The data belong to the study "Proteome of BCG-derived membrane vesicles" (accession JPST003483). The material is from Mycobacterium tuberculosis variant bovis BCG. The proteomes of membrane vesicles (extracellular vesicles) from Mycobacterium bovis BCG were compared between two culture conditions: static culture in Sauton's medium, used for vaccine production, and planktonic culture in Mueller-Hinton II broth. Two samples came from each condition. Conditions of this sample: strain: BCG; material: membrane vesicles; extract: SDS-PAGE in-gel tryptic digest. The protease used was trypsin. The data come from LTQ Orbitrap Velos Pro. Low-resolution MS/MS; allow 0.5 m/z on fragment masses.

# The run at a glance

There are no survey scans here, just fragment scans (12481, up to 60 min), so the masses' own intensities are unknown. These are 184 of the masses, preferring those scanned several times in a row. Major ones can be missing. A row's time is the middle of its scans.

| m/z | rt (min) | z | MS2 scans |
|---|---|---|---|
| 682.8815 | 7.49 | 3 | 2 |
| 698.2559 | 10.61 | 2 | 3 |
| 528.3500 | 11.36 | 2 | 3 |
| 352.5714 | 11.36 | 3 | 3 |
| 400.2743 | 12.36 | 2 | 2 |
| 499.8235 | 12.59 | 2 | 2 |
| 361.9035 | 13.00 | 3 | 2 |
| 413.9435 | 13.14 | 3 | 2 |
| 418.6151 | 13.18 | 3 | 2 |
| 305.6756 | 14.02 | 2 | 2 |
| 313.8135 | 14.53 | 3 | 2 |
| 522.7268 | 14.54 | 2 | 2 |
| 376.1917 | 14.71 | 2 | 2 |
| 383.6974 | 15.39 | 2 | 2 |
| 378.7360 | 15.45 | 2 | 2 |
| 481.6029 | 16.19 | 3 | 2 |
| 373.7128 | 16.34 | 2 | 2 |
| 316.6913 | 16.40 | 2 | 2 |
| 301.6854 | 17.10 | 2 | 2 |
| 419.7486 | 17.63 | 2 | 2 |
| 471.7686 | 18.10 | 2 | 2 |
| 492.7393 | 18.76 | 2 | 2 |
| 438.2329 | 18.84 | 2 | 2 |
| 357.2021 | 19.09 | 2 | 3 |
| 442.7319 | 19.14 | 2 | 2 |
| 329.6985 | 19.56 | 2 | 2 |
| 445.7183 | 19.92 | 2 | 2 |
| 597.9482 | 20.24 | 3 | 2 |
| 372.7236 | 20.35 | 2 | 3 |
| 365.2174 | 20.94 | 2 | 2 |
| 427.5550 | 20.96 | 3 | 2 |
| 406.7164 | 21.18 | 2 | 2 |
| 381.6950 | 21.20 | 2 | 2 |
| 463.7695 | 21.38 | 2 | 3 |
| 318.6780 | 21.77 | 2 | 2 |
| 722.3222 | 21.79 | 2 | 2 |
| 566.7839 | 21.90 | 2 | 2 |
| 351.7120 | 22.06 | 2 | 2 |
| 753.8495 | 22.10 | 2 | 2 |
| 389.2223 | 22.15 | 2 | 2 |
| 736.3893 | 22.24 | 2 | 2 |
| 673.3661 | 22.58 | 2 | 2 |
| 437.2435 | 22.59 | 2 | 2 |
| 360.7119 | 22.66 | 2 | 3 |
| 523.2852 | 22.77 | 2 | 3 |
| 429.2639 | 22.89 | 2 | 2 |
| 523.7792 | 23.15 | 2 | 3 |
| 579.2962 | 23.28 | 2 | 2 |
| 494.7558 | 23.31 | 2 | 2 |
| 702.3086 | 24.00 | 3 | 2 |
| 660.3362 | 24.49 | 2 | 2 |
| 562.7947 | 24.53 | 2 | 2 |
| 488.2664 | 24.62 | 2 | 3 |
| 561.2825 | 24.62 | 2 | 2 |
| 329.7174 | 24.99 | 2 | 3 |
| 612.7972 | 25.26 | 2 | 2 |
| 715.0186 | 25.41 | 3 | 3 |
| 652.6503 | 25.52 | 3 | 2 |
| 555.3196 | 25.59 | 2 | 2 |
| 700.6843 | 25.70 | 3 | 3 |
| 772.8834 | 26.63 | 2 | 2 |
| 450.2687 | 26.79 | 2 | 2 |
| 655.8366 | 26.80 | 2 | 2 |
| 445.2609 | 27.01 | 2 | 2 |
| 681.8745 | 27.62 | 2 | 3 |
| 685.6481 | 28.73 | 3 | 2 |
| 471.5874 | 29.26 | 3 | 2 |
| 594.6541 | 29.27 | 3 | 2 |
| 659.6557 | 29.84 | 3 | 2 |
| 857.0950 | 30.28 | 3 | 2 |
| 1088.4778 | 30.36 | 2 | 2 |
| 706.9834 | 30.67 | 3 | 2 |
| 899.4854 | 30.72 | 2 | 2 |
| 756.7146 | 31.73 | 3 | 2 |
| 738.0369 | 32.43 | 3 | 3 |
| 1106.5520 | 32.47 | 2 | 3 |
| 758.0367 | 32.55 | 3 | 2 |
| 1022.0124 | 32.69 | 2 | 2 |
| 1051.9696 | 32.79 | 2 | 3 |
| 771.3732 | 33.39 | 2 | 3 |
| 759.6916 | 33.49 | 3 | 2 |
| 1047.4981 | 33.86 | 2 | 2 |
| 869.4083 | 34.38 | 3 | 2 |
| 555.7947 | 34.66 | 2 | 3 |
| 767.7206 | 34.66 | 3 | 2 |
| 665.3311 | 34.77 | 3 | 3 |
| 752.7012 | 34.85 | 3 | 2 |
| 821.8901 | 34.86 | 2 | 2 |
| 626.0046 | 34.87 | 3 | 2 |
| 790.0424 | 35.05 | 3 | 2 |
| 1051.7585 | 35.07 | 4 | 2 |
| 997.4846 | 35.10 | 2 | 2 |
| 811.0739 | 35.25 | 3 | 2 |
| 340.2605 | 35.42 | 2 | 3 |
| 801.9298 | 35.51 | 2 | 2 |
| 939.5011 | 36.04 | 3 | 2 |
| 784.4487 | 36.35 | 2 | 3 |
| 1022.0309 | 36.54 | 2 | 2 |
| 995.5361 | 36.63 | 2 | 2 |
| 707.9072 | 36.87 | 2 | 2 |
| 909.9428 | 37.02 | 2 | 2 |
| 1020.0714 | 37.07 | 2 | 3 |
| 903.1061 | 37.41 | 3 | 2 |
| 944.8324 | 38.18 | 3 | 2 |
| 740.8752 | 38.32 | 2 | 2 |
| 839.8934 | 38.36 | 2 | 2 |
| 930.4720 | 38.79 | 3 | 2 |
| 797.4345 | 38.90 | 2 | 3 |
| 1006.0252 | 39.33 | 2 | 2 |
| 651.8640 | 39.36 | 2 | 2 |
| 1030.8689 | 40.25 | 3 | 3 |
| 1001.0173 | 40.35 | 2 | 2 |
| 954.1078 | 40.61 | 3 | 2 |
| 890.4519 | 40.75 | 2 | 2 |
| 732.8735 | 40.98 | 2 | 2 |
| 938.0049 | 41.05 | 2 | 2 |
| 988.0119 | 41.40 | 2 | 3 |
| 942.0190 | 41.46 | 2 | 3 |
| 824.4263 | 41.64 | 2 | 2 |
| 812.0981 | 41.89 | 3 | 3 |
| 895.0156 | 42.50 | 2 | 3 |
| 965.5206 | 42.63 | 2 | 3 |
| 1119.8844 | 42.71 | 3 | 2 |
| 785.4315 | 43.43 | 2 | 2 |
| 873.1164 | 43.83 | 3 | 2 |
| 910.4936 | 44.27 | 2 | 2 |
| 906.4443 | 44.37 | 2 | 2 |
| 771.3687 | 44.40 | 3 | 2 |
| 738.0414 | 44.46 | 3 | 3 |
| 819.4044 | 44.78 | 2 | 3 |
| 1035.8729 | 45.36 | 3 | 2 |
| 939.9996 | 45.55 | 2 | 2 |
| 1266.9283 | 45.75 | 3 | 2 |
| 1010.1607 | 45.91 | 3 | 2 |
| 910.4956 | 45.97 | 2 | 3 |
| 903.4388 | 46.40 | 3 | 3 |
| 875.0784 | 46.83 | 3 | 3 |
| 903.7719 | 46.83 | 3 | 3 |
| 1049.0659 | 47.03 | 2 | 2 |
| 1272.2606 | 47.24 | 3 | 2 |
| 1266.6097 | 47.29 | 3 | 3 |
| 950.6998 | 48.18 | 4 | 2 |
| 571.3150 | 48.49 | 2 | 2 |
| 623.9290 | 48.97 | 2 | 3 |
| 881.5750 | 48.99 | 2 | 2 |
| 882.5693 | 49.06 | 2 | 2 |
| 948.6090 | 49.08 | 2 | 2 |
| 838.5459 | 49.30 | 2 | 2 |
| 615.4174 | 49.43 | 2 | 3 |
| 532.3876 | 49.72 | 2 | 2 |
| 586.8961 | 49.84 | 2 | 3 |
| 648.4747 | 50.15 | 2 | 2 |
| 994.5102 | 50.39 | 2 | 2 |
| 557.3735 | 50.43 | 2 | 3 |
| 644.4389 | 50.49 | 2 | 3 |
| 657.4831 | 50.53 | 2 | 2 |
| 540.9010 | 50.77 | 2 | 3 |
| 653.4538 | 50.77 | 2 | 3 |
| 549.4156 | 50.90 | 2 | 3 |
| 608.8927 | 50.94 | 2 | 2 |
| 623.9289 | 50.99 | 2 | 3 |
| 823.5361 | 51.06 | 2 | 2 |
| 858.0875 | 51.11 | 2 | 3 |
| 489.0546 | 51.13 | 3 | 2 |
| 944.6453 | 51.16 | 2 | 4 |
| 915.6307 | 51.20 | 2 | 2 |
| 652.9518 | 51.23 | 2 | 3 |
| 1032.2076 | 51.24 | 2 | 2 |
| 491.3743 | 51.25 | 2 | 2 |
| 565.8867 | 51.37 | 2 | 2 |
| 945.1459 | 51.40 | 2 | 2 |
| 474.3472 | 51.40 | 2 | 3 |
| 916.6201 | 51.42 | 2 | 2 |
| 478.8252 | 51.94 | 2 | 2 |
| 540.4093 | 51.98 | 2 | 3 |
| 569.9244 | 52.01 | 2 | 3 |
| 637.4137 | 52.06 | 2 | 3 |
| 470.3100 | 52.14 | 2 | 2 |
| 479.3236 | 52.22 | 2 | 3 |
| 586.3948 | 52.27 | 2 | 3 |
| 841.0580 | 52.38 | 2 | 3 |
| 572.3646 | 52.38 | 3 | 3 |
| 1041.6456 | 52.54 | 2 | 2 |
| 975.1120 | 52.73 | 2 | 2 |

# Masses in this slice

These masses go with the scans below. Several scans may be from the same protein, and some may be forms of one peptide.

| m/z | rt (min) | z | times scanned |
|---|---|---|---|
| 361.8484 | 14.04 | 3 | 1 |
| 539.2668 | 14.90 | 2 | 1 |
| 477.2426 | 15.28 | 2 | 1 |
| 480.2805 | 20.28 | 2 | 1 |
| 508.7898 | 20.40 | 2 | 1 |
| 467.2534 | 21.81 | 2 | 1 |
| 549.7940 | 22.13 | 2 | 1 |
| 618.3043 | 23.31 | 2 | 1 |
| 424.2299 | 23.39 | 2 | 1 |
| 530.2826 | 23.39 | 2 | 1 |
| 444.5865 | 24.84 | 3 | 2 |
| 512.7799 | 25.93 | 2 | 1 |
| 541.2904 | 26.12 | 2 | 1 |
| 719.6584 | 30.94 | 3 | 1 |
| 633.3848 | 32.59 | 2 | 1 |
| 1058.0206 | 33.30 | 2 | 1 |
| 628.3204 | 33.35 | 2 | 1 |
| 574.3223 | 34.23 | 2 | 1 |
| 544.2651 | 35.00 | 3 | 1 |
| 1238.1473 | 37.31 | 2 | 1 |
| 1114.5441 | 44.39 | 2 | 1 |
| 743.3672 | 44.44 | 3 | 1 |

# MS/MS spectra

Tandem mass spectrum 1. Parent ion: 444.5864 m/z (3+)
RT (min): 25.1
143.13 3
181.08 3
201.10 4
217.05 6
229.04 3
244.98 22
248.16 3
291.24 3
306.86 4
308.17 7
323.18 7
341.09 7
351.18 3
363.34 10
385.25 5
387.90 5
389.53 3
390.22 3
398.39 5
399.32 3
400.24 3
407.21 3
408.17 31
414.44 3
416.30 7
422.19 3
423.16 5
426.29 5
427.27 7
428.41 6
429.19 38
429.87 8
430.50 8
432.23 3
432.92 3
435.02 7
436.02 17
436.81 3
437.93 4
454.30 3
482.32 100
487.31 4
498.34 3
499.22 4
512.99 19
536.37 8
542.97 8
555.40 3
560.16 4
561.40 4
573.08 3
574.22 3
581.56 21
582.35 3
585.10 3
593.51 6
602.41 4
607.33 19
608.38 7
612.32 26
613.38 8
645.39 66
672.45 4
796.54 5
Candidate: (cam)-IHVEALGGHLTK - 75%; or IH(cam)VEALGGHLTK - 15%
Localization is not certain.
Annotation (top candidate):
y_6 612.32
y_11^2 581.56
y_10^2 512.99
b_5 607.33
y_7^2 363.34
y_6 isotope 613.38
b_4 536.37
b_10^2 542.97
b_5 isotope 608.38
b_2 308.17
y_8 796.54
b_3 407.21
y_2 248.16
a_1 143.13
y_5 555.40
y_4 498.34

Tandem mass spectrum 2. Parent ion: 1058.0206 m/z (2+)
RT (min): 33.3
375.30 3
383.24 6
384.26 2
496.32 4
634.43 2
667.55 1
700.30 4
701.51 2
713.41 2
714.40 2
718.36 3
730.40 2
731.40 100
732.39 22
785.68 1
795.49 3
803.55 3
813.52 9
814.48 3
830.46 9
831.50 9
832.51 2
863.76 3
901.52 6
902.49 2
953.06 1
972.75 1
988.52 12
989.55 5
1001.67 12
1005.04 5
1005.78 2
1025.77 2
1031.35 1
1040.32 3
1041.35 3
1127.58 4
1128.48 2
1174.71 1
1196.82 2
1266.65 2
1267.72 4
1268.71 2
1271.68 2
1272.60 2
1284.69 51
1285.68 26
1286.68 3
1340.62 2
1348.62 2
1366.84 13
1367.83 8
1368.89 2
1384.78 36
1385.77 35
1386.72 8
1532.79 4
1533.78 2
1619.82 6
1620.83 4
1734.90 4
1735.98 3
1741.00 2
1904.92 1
Candidate: LPGLDSFTPQASAVPGSDAER - 99%
Annotation:
y_7 731.40
y_13 1284.69
b_14 1384.78
y_7 isotope 732.39
b_14-H2O 1366.84
y_10 988.52
y_20^2 1001.67
y_8 830.46
b_8-H2O 813.52
b_8 831.50
y_16 1619.82
y_9 901.52
y_10 isotope 989.55
b_11 1127.58
y_16 isotope 1620.83
y_17 1734.90
b_5 496.32
y_15 1532.79
y_3 375.30
a_8 803.55
y_17 isotope 1735.98
y_9 isotope 902.49
y_15 isotope 1533.78
y_7-NH3 714.40
y_13-H2O 1266.65
b_7 730.40
b_18 1741.00
y_6 634.43
b_11 isotope 1128.48
b_8 isotope 832.51

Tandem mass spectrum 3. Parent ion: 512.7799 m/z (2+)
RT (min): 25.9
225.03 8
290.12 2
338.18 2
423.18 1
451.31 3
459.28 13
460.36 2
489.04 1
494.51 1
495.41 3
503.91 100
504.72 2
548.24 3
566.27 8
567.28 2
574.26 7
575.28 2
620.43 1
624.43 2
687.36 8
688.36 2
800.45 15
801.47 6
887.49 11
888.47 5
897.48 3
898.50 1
Candidate: HSLIDGINR - 99%
Annotation:
precursor-H2O^2 503.91
y_7 800.45
y_4 459.28
y_8 887.49
b_5 566.27
y_6 687.36
b_2 225.03
y_5 574.26
y_7 isotope 801.47
y_8 isotope 888.47
b_4 451.31
b_5-H2O 548.24
y_6 isotope 688.36
b_5 isotope 567.28
y_4 isotope 460.36
b_3 338.18
y_5 isotope 575.28

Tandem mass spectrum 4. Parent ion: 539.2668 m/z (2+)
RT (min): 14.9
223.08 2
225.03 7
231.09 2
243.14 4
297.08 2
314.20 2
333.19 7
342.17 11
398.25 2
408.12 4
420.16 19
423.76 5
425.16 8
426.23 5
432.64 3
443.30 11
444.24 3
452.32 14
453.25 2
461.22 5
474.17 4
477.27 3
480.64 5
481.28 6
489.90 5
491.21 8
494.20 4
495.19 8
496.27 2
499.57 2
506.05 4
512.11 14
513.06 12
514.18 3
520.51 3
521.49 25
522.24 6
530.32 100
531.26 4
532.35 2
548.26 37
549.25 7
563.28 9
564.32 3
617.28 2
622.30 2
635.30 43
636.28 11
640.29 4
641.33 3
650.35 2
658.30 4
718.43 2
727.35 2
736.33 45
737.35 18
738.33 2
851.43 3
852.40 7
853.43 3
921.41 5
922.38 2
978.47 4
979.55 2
Candidate: VGGQTSGASSAR - 99%
Annotation:
y_8 736.33
y_7 635.30
y_6 548.26
y_4 420.16
y_8 isotope 737.35
b_6-H2O 512.11
y_10-H2O^2 452.32
b_5 443.30
y_7 isotope 636.28
b_4 342.17
b_5-H2O 425.16
y_5 491.21
y_6 isotope 549.25
y_3 333.19
y_10 921.41
y_10^2 461.22
b_8 658.30
b_8-H2O 640.29
y_11 978.47
b_5 isotope 444.24
a_4 314.20
y_7-H2O 617.28
b_9-H2O 727.35
y_11 isotope 979.55
y_10 isotope 922.38
y_8-H2O 718.43

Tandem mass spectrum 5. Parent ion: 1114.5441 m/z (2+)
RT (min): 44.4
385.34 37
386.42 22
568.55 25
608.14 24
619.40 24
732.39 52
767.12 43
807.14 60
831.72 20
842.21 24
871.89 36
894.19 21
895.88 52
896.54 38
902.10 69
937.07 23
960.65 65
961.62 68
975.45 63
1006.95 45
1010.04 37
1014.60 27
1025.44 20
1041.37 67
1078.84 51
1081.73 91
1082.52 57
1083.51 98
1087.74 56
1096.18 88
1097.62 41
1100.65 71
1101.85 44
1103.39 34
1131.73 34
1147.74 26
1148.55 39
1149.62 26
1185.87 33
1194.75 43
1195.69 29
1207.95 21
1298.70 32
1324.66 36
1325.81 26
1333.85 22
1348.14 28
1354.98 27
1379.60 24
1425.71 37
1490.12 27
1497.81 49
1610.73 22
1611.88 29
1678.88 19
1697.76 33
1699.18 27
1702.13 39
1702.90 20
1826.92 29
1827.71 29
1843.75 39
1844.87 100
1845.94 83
Candidate: VDEIAEFTELGEYLSM(ox)PLR - 90%
Annotation:
y_9 1081.73
y_6 732.39
y_10 1194.75
b_16 1843.75
y_3 385.34
y_10 isotope 1195.69
b_10 1147.74
y_5 619.40
y_14-H2O^2 842.21
b_12 1333.85
b_15-H2O 1678.88

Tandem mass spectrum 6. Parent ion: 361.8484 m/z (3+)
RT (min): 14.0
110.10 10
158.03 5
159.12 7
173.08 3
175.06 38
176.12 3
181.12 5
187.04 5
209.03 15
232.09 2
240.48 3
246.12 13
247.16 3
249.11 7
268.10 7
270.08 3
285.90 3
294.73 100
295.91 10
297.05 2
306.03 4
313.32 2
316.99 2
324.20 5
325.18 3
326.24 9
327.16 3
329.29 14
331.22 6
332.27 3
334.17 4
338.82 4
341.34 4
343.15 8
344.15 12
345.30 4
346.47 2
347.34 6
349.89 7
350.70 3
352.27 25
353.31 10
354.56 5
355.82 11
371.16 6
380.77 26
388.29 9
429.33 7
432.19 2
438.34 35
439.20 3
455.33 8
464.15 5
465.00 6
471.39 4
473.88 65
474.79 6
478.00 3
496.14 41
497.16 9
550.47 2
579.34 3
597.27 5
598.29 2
Candidate: HADGDTVGRR - 99%
Annotation:
y_5^2 294.73
y_9^2 473.88
b_5 496.14
y_1 175.06
y_8^2 438.34
y_7^2 380.77
y_6^2 352.27
b_2 209.03
precursor-H2O^3 355.82
Imm-H 110.10
b_5 isotope 497.16
y_3 388.29
y_6-H2O^2 343.15
b_9^2 455.33
y_2 331.22
b_6 597.27
b_3-H2O 306.03
b_6 isotope 598.29

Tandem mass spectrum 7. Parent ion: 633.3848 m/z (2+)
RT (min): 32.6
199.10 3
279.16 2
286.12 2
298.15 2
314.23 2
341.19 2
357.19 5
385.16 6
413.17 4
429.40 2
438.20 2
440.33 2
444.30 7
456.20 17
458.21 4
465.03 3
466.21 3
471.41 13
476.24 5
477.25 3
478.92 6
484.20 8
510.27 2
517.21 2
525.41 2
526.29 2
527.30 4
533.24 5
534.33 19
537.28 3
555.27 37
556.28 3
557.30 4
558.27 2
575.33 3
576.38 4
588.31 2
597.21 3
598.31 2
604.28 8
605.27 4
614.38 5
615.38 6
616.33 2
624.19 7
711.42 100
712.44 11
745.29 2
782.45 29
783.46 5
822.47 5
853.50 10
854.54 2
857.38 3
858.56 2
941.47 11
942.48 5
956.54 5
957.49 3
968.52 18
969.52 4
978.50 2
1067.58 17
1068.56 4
Candidate: VVVDAAPGLGVLR - 99%
Annotation:
y_7 711.42
b_6 555.27
y_8 782.45
y_11^2 534.33
y_10 968.52
a_5 456.20
y_11 1067.58
y_7 isotope 712.44
y_9 853.50
b_5 484.20
y_4 444.30
a_4 385.16
b_9 822.47
y_8 isotope 783.46
y_6 614.38
y_5 557.30
a_6 527.30
y_10 isotope 969.52
y_11 isotope 1068.56
b_4 413.17
b_2 199.10
b_5-H2O 466.21
b_6 isotope 556.28
b_6-H2O 537.28
y_5 isotope 558.27
b_11 978.50
b_3 298.15
y_9 isotope 854.54

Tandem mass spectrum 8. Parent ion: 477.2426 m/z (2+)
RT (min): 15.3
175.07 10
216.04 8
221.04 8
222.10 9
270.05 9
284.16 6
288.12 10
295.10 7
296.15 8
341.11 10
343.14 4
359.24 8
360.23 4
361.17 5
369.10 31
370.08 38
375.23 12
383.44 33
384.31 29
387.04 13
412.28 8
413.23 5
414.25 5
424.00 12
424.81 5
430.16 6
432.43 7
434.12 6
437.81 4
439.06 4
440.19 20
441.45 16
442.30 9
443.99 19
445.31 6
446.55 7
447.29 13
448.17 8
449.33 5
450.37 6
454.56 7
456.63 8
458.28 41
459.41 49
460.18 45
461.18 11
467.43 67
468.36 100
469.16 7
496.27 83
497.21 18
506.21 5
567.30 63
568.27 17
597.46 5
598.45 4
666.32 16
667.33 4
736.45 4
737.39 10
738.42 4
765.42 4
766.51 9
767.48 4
Candidate: ADTVAPSHR - 90%
Annotation:
precursor-H2O^2 468.36
y_4 496.27
y_5 567.30
b_5 458.28
b_5-H2O 440.19
y_4 isotope 497.21
y_5 isotope 568.27
y_6 666.32
b_4 387.04
y_7-H2O^2 375.23
b_3 288.12
y_1 175.07
b_3-H2O 270.05
a_4 359.24
y_2-NH3 295.10
y_5^2 284.16
y_6 isotope 667.33

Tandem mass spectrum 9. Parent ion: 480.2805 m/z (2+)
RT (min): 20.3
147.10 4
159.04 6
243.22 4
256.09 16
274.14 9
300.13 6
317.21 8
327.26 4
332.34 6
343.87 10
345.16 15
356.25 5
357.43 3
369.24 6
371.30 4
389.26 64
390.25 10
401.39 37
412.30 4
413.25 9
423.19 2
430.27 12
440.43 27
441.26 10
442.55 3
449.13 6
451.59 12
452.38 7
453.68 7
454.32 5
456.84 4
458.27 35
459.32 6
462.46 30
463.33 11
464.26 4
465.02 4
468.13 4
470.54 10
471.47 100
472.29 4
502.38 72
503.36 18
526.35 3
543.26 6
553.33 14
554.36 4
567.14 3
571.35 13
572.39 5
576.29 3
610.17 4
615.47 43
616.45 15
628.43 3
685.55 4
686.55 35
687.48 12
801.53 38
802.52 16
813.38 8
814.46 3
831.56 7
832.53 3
Candidate: GTDALIGGKK - 99%
Annotation:
precursor-H2O^2 471.47
y_5 502.38
y_4 389.26
y_6 615.47
y_8 801.53
y_8^2 401.39
b_5 458.27
y_7 686.55
y_5 isotope 503.36
b_3-H2O 256.09
y_8 isotope 802.52
y_6 isotope 616.45
b_4 345.16
b_6-H2O 553.33
b_6 571.35
a_5 430.27
y_7 isotope 687.48
y_7^2 343.87
y_4 isotope 390.25
b_3 274.14
b_9 813.38
a_4 317.21
b_5 isotope 459.32
y_3 332.34
b_2 159.04
b_6 isotope 572.39
y_4-H2O 371.30
b_4-H2O 327.26
b_6-H2O isotope 554.36
y_1 147.10
b_9 isotope 814.46
b_7 628.43

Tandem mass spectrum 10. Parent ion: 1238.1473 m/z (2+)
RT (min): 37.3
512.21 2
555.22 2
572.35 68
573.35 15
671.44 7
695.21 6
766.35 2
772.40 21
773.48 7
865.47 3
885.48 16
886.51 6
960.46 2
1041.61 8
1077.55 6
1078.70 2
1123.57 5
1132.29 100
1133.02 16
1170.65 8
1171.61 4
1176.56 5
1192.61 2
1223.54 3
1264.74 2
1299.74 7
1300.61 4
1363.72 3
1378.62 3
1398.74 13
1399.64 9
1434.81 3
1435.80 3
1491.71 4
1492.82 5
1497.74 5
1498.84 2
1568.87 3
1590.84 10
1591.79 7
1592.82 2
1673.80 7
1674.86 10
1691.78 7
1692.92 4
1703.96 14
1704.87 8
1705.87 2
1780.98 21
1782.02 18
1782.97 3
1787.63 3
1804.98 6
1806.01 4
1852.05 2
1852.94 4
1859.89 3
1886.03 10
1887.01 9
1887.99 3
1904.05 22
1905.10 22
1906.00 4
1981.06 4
Candidate: unidentified

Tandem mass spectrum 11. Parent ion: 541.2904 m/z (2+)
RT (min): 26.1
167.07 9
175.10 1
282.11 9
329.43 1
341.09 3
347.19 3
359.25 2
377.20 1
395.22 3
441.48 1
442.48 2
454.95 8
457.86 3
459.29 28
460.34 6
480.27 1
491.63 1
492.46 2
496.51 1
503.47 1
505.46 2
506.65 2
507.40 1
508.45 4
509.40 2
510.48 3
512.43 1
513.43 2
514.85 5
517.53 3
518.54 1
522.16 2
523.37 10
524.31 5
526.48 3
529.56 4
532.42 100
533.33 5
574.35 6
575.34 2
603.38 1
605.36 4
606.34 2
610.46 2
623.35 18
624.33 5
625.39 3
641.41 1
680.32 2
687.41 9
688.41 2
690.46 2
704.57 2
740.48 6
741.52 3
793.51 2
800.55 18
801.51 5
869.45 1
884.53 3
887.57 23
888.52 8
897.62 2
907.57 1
Compared with scan 3, this peptide measures about 57.02 Da heavier. The peaks in common include that scan's y_4, y_5, y_6, y_7 and y_8. Shifted by that mass: scan 3's b_2 to 282.11, b_3 to 395.22, b_4 to 508.45, b_5 to 623.35.
Candidate: H(cam)SLIDGINR - 60%; or (cam)-HSLIDGINR - 30%
Localization is not certain.
Annotation (top candidate):
precursor-H2O^2 532.42
y_4 459.29
y_8 887.57
b_5 623.35
y_7 800.55
y_6 687.41
a_1 167.07
b_2 282.11
y_8 isotope 888.52
y_4 isotope 460.34
y_5 574.35
y_7 isotope 801.51
b_5 isotope 624.33
b_4 508.45
b_5-H2O 605.36
b_3 395.22
y_6 isotope 688.41
b_6 680.32
b_7 793.51
b_4 isotope 509.40
y_5 isotope 575.34
b_5-H2O isotope 606.34

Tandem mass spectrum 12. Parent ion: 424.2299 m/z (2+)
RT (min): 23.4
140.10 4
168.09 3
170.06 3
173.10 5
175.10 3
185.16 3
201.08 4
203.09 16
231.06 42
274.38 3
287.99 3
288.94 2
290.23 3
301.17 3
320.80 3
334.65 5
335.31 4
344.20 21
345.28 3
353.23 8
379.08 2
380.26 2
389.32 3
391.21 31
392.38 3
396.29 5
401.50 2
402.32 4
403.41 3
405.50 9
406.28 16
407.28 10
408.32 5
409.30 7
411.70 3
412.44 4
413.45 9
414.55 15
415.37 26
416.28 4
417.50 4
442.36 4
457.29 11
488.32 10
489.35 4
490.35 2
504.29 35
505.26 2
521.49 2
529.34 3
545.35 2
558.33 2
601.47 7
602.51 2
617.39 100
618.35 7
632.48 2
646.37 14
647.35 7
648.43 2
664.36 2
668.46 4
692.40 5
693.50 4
Candidate: TELITDR - 99%
Annotation:
y_5 617.39
b_2 231.06
y_4 504.29
y_3 391.21
precursor-H2O^2 415.37
b_3 344.20
a_2 203.09
b_4 457.29
y_5 isotope 618.35
y_3 isotope 392.38
y_1 175.10
y_2 290.23
b_5 558.33
y_4 isotope 505.26

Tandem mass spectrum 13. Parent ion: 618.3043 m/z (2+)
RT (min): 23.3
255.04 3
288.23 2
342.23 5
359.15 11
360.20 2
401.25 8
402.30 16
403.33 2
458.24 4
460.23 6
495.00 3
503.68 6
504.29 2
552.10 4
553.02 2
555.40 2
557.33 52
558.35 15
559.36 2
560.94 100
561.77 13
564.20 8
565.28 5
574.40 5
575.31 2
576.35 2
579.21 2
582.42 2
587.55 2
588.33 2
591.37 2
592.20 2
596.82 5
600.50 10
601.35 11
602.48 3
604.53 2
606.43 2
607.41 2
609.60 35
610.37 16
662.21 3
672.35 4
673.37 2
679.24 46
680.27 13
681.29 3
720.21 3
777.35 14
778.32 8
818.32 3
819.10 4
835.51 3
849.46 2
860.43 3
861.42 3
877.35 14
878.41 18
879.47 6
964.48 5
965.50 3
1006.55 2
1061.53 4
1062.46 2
Candidate: DREYDVVPSR - 99%
Annotation:
y_9^2 560.94
y_5 557.33
b_5 679.24
precursor-H2O^2 609.60
y_5 isotope 558.35
b_7 877.35
b_5 isotope 680.27
y_3 359.15
b_6 778.32
b_4 564.20
b_3 401.25
y_8 964.48
y_3-NH3 342.23
y_4 458.24
b_9 1061.53
y_6 672.35
y_8 isotope 965.50
y_7 835.51
b_2-NH3 255.04
y_7-NH3 818.32
b_5-NH3 662.21
b_7-NH3 860.43
b_9 isotope 1062.46
y_3 isotope 360.20

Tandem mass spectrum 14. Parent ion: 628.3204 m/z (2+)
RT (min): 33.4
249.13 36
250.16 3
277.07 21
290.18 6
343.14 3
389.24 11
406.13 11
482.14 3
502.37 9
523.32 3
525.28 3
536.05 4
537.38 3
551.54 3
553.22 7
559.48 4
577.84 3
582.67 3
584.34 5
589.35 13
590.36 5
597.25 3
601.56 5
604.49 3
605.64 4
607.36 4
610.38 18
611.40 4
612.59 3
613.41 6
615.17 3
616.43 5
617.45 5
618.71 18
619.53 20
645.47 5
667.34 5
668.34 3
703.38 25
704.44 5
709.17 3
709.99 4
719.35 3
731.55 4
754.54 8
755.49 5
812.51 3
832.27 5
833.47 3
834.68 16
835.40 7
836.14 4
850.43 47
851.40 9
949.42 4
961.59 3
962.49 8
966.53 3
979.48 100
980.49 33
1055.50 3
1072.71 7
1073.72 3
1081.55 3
Candidate: YIEFNSLVDR - 99%
Annotation:
y_8 979.48
y_7 850.43
a_2 249.13
y_8 isotope 980.49
y_6 703.38
b_2 277.07
precursor-H2O^2 619.53
y_5 589.35
y_3 389.24
b_3 406.13
y_7 isotope 851.40
y_4 502.37
b_6 754.54
y_8-NH3 962.49
b_4 553.22
y_2 290.18
b_6 isotope 755.49
b_5 667.34
y_5 isotope 590.36
y_6 isotope 704.44
b_8-NH3 949.42
b_8 966.53
a_4 525.28
b_9 1081.55
b_5 isotope 668.34

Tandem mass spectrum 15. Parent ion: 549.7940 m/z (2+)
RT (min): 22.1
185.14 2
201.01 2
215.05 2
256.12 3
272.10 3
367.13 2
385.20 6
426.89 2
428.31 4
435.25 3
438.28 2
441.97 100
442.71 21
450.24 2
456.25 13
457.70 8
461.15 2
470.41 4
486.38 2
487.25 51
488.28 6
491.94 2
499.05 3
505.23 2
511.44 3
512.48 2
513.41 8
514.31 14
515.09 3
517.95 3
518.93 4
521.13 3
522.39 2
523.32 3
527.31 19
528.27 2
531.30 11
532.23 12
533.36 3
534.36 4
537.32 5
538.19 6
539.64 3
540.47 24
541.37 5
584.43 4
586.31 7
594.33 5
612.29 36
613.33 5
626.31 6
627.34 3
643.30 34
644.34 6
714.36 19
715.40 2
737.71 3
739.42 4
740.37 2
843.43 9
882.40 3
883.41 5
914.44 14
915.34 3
Candidate: ALAEAGVPNEK - 99%
Annotation:
y_4 487.25
b_7 612.29
y_6 643.30
y_7 714.36
y_10^2 514.31
y_9 914.44
b_5 456.25
y_8 843.43
b_6 513.41
y_9^2 457.70
y_5 586.31
y_6-NH3 626.31
b_4 385.20
y_6 isotope 644.34
y_4 isotope 488.28
b_7 isotope 613.33
b_7-H2O 594.33
y_9 isotope 915.34
b_3 256.12
b_4-H2O 367.13
b_2 185.14
b_5-H2O 438.28
y_7 isotope 715.40

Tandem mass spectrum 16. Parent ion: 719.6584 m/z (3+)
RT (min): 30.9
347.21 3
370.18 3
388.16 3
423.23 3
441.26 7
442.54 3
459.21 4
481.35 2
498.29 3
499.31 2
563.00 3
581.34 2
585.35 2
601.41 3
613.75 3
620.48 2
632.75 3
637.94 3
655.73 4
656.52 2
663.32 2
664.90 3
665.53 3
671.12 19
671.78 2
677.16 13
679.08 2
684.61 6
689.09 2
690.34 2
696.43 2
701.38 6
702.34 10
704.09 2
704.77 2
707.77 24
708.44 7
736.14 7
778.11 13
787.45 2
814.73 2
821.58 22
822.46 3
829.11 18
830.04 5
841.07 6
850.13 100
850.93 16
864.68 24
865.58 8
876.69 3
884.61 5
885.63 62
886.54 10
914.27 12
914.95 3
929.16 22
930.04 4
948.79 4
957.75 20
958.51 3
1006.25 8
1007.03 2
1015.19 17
Candidate: GADGSAGSEDADLSHWAGLGQR - 99%
Annotation:
y_16^2 850.13
y_17^2 885.63
y_15^2 821.58
y_18^2 929.16
y_19^2 957.75
y_20^2 1015.19
y_20^3 or b_15-H2O^2 677.16
y_14^2 778.11
b_6 459.21
b_5-H2O 370.18
y_6 601.41
b_5 388.16
y_11^2 620.48
y_7 787.45

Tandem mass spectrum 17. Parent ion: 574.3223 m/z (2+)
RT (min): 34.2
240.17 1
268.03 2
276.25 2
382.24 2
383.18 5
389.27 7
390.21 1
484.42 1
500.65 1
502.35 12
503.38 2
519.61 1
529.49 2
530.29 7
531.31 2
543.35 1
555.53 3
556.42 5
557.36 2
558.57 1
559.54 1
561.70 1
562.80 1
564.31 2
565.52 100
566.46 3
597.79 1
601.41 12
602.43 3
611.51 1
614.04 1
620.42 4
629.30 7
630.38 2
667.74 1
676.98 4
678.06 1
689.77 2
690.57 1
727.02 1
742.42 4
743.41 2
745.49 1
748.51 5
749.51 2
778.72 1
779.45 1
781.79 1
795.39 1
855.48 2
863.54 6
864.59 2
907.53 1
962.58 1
Candidate: QGVDFVILEK - 99%
Annotation:
precursor-H2O^2 565.52
y_4 502.35
y_5 601.41
b_6-NH3 629.30
y_3 389.27
b_5-NH3 530.29
y_7 863.54
y_6 748.51
b_4-NH3 383.18
b_7-NH3 742.42
y_5 isotope 602.43
y_6 isotope 749.51
y_4 isotope 503.38
b_4-H2O 382.24
y_7 isotope 864.59
b_5-NH3 isotope 531.31
b_7-NH3 isotope 743.41
b_6-NH3 isotope 630.38
y_3 isotope 390.21

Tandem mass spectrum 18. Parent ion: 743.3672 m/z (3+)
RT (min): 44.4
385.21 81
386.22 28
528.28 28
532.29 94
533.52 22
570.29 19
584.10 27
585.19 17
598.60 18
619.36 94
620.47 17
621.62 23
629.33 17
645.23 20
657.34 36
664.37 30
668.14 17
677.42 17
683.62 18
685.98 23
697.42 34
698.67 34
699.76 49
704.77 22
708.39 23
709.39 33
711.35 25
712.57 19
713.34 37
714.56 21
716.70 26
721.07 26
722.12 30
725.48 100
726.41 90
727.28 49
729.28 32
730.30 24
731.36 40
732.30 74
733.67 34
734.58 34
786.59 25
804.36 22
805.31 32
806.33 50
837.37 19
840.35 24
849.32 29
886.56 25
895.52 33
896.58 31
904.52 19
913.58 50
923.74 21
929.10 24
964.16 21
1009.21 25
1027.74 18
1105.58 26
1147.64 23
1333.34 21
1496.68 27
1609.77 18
The same neutral mass as scan 5, in a different charge state and at about the same time. The peaks in common include that scan's b_10, y_3, y_5 and y_6.
Candidate: VDEIAEFTELGEYLSM(ox)PLR - 99%
Annotation:
y_4 532.29
y_5 619.36
y_3 385.21
y_6 732.30
b_16-H2O^2 913.58
y_12^2 713.34
b_6 657.34
y_7 895.52
b_14^2 805.31
b_15^2 849.32
b_5 528.28
y_3 isotope 386.22
b_13 1496.68
y_13^2 786.59
y_15^2 886.56
b_10 1147.64
b_7 804.36
b_14 1609.77
b_18^2 1027.74
y_5 isotope 620.47
a_6 629.33

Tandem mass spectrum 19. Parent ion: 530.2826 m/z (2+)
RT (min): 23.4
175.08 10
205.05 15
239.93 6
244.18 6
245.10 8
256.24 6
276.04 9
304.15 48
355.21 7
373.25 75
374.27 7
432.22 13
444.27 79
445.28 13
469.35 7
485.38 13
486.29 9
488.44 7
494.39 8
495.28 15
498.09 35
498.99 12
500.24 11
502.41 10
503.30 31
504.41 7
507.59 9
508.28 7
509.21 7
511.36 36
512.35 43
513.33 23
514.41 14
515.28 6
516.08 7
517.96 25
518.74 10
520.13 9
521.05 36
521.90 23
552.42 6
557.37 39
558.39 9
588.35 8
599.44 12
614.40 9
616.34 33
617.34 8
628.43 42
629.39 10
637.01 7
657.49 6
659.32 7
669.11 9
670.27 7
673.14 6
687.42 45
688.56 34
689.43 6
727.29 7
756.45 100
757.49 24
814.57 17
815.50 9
Candidate: M(ox)GVQALAPTR - 99%
Annotation:
y_7 756.45
y_4 444.27
y_3 373.25
b_3 304.15
b_7 687.42
y_6 628.43
y_5 557.37
precursor-H2O^2 521.05
b_6 616.34
b_5 503.30
y_7 isotope 757.49
b_2 205.05
b_4 432.22
y_4 isotope 445.28
y_6 isotope 629.39
y_1 175.08
y_5 isotope 558.39
b_6 isotope 617.34
a_6 588.35
b_5 isotope 504.41
y_3 isotope 374.27
y_3-H2O 355.21

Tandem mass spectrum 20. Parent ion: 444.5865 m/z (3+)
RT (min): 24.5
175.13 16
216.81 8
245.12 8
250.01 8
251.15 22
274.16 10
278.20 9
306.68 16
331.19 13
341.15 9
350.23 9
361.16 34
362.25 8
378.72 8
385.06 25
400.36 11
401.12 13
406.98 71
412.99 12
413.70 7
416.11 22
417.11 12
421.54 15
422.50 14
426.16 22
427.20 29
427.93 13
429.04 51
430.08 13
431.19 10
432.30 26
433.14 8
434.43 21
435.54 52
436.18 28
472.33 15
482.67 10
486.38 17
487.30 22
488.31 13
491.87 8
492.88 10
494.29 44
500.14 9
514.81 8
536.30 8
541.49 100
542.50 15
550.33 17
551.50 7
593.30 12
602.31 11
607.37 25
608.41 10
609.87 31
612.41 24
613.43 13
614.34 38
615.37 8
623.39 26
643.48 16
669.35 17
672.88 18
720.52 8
Candidate: IHVEALGGH(cam)LTK - 70%
Annotation:
y_10^2 541.49
y_11^3 406.98
y_3 or b_7^2 361.16
y_11^2 609.87
y_8^2 427.20
y_5 612.41
b_2 251.15
b_5 550.33
b_9^2 486.38
y_6 669.35
y_5 isotope 613.43
b_11^2 593.30
b_3 350.23
y_9^2 491.87
b_7 720.52
b_5 isotope 551.50

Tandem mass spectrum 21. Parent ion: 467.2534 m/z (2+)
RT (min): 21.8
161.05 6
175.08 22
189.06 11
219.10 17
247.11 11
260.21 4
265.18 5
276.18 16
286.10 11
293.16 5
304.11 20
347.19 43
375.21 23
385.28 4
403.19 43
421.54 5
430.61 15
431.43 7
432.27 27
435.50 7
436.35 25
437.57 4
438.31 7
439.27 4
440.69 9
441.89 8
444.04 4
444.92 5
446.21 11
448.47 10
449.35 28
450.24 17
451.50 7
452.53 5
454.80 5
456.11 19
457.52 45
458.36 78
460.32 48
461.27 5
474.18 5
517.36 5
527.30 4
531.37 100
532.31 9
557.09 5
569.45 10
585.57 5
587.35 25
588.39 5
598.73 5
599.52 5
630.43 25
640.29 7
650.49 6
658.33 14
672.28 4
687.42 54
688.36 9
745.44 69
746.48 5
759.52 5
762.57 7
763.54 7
Candidate: TSDVALATR - 99%
Annotation:
y_5 531.37
precursor-H2O^2 458.36
y_7 745.44
y_4 460.32
y_3 347.19
b_4 403.19
y_6 630.43
b_6 587.35
a_4 375.21
y_1 175.08
b_3 304.11
y_2 276.18
b_7 658.33
a_5 446.21
b_3-H2O 286.10
b_2 189.06
y_5 isotope 532.31
b_7-H2O 640.29
a_2 161.05
b_5 474.18
b_8 759.52
y_7 isotope 746.48
y_4 isotope 461.27
b_6 isotope 588.39
b_4-H2O 385.28

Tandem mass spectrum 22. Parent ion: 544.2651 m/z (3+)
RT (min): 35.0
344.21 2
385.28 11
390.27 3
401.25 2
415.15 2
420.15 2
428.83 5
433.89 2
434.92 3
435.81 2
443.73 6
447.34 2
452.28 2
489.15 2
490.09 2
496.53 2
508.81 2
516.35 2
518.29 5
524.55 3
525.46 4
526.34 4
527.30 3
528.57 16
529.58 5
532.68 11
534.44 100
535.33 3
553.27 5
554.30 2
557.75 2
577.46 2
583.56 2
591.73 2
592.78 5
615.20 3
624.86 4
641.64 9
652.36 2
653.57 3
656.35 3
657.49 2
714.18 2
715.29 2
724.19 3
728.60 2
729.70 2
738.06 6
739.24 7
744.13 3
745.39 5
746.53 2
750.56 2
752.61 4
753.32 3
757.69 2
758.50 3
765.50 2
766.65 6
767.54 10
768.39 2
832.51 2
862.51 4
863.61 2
Candidate: unassigned

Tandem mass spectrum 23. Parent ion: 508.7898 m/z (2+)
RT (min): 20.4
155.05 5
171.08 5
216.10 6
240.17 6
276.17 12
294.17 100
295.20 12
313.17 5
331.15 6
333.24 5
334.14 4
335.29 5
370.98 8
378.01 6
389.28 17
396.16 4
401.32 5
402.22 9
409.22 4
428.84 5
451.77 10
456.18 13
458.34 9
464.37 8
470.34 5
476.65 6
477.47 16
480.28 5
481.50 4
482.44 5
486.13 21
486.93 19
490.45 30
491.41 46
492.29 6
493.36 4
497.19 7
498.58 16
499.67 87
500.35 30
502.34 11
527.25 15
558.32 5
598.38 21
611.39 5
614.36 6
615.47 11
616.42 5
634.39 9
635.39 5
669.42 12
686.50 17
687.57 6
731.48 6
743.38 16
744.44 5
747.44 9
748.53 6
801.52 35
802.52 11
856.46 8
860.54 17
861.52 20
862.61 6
Compared with scan 9, the neutral mass is about 57.02 Da heavier. Shared peaks include scan 9's y_4, y_5, y_6, y_7, y_8 and y_8^2. Moved by the same mass: scan 9's b_2 to 216.10, b_3 to 331.15, b_4 to 402.22.
Candidate: (cam)-GTDALIGGKK - 55%
Annotation:
precursor-H2O^2 499.67
y_8 801.52
y_6-NH3 598.38
y_7 686.50
y_4 389.28
y_7-NH3 669.42
y_6 615.47
y_8 isotope 802.52
y_5 502.34
y_9^2 451.77
b_4 402.22
b_5-H2O 497.19
b_3 331.15
y_7 isotope 687.57
b_2 216.10
b_3-H2O 313.17
y_6 isotope 616.42
y_8^2 401.32

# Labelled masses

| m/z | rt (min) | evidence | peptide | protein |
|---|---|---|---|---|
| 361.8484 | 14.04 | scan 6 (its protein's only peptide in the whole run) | HADGDTVGRR | lspA (rests on one peptide) |
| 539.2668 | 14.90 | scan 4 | VGGQTSGASSAR | Transmembrane protein (A0ABD4PVK6) |
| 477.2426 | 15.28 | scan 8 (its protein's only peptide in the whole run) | ADTVAPSHR | CAAX amino terminal protease self-immunity (A0A045J9D0) (rests on one peptide) |
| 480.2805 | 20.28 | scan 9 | GTDALIGGKK | ahcY |
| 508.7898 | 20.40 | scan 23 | (cam)-GTDALIGGKK (uncertain) | ahcY, if the peptide is right |
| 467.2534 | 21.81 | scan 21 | TSDVALATR | Transmembrane protein (A0A655I9J1) |
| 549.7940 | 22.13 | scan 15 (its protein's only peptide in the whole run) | ALAEAGVPNEK | octT (rests on one peptide) |
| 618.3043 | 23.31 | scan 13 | DREYDVVPSR | Transmembrane protein (A0A655I9J1) |
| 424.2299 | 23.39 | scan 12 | TELITDR | Baeyer-Villiger monooxygenase (A0A045JB41) |
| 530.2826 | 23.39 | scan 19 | M(ox)GVQALAPTR | Baeyer-Villiger monooxygenase (A0A045JB41) |
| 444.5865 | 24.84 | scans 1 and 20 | (cam)-IHVEALGGHLTK (site uncertain) | ahcY |
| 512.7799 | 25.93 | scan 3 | HSLIDGINR | ahcY |
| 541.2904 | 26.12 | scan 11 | H(cam)SLIDGINR (site uncertain) | ahcY |
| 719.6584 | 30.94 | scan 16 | GADGSAGSEDADLSHWAGLGQR | nuoN |
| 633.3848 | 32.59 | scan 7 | VVVDAAPGLGVLR | Transmembrane protein (A0ABD4PVK6) |
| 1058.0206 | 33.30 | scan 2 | LPGLDSFTPQASAVPGSDAER | nuoN |
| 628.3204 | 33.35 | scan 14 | YIEFNSLVDR | Baeyer-Villiger monooxygenase (A0A045JB41) |
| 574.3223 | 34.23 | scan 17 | QGVDFVILEK | Baeyer-Villiger monooxygenase (A0A045JB41) |
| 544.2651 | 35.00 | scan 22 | not assigned | - |
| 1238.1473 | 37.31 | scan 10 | not assigned | - |
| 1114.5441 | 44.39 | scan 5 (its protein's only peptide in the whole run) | VDEIAEFTELGEYLSM(ox)PLR | rfbE (rests on one peptide) |
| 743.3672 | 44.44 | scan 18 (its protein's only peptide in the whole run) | VDEIAEFTELGEYLSM(ox)PLR | rfbE (rests on one peptide) |

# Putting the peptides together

- Scans 1, 3, 9 and 11: 3 peptides of Adenosylhomocysteinase (ahcY, P9WGV3). These scans cover residues 259-277 and 460-471 of its 495 residues. Scans 20 and 23 may belong here too.
- Scans 2 and 16: 2 peptides of NADH-quinone oxidoreductase subunit N (nuoN, P9WIW9). These scans cover residues 120-140 and 394-415 of its 531 residues.
- Scans 4 and 7: 2 peptides of Transmembrane protein (J8J21_00560, A0ABD4PVK6). These scans cover residues 321-333 and 521-532 of its 576 residues.
- Scans 12, 14, 17 and 19: 4 peptides of Baeyer-Villiger monooxygenase (hapE_4, A0A045JB41). These scans cover residues 44-53, 114-123, 321-327 and 437-446 of its 524 residues.
- Scans 13 and 21: 2 peptides of Transmembrane protein (ERS007720_02843, A0A655I9J1). These scans cover residues 35-43 and 309-318 of its 360 residues.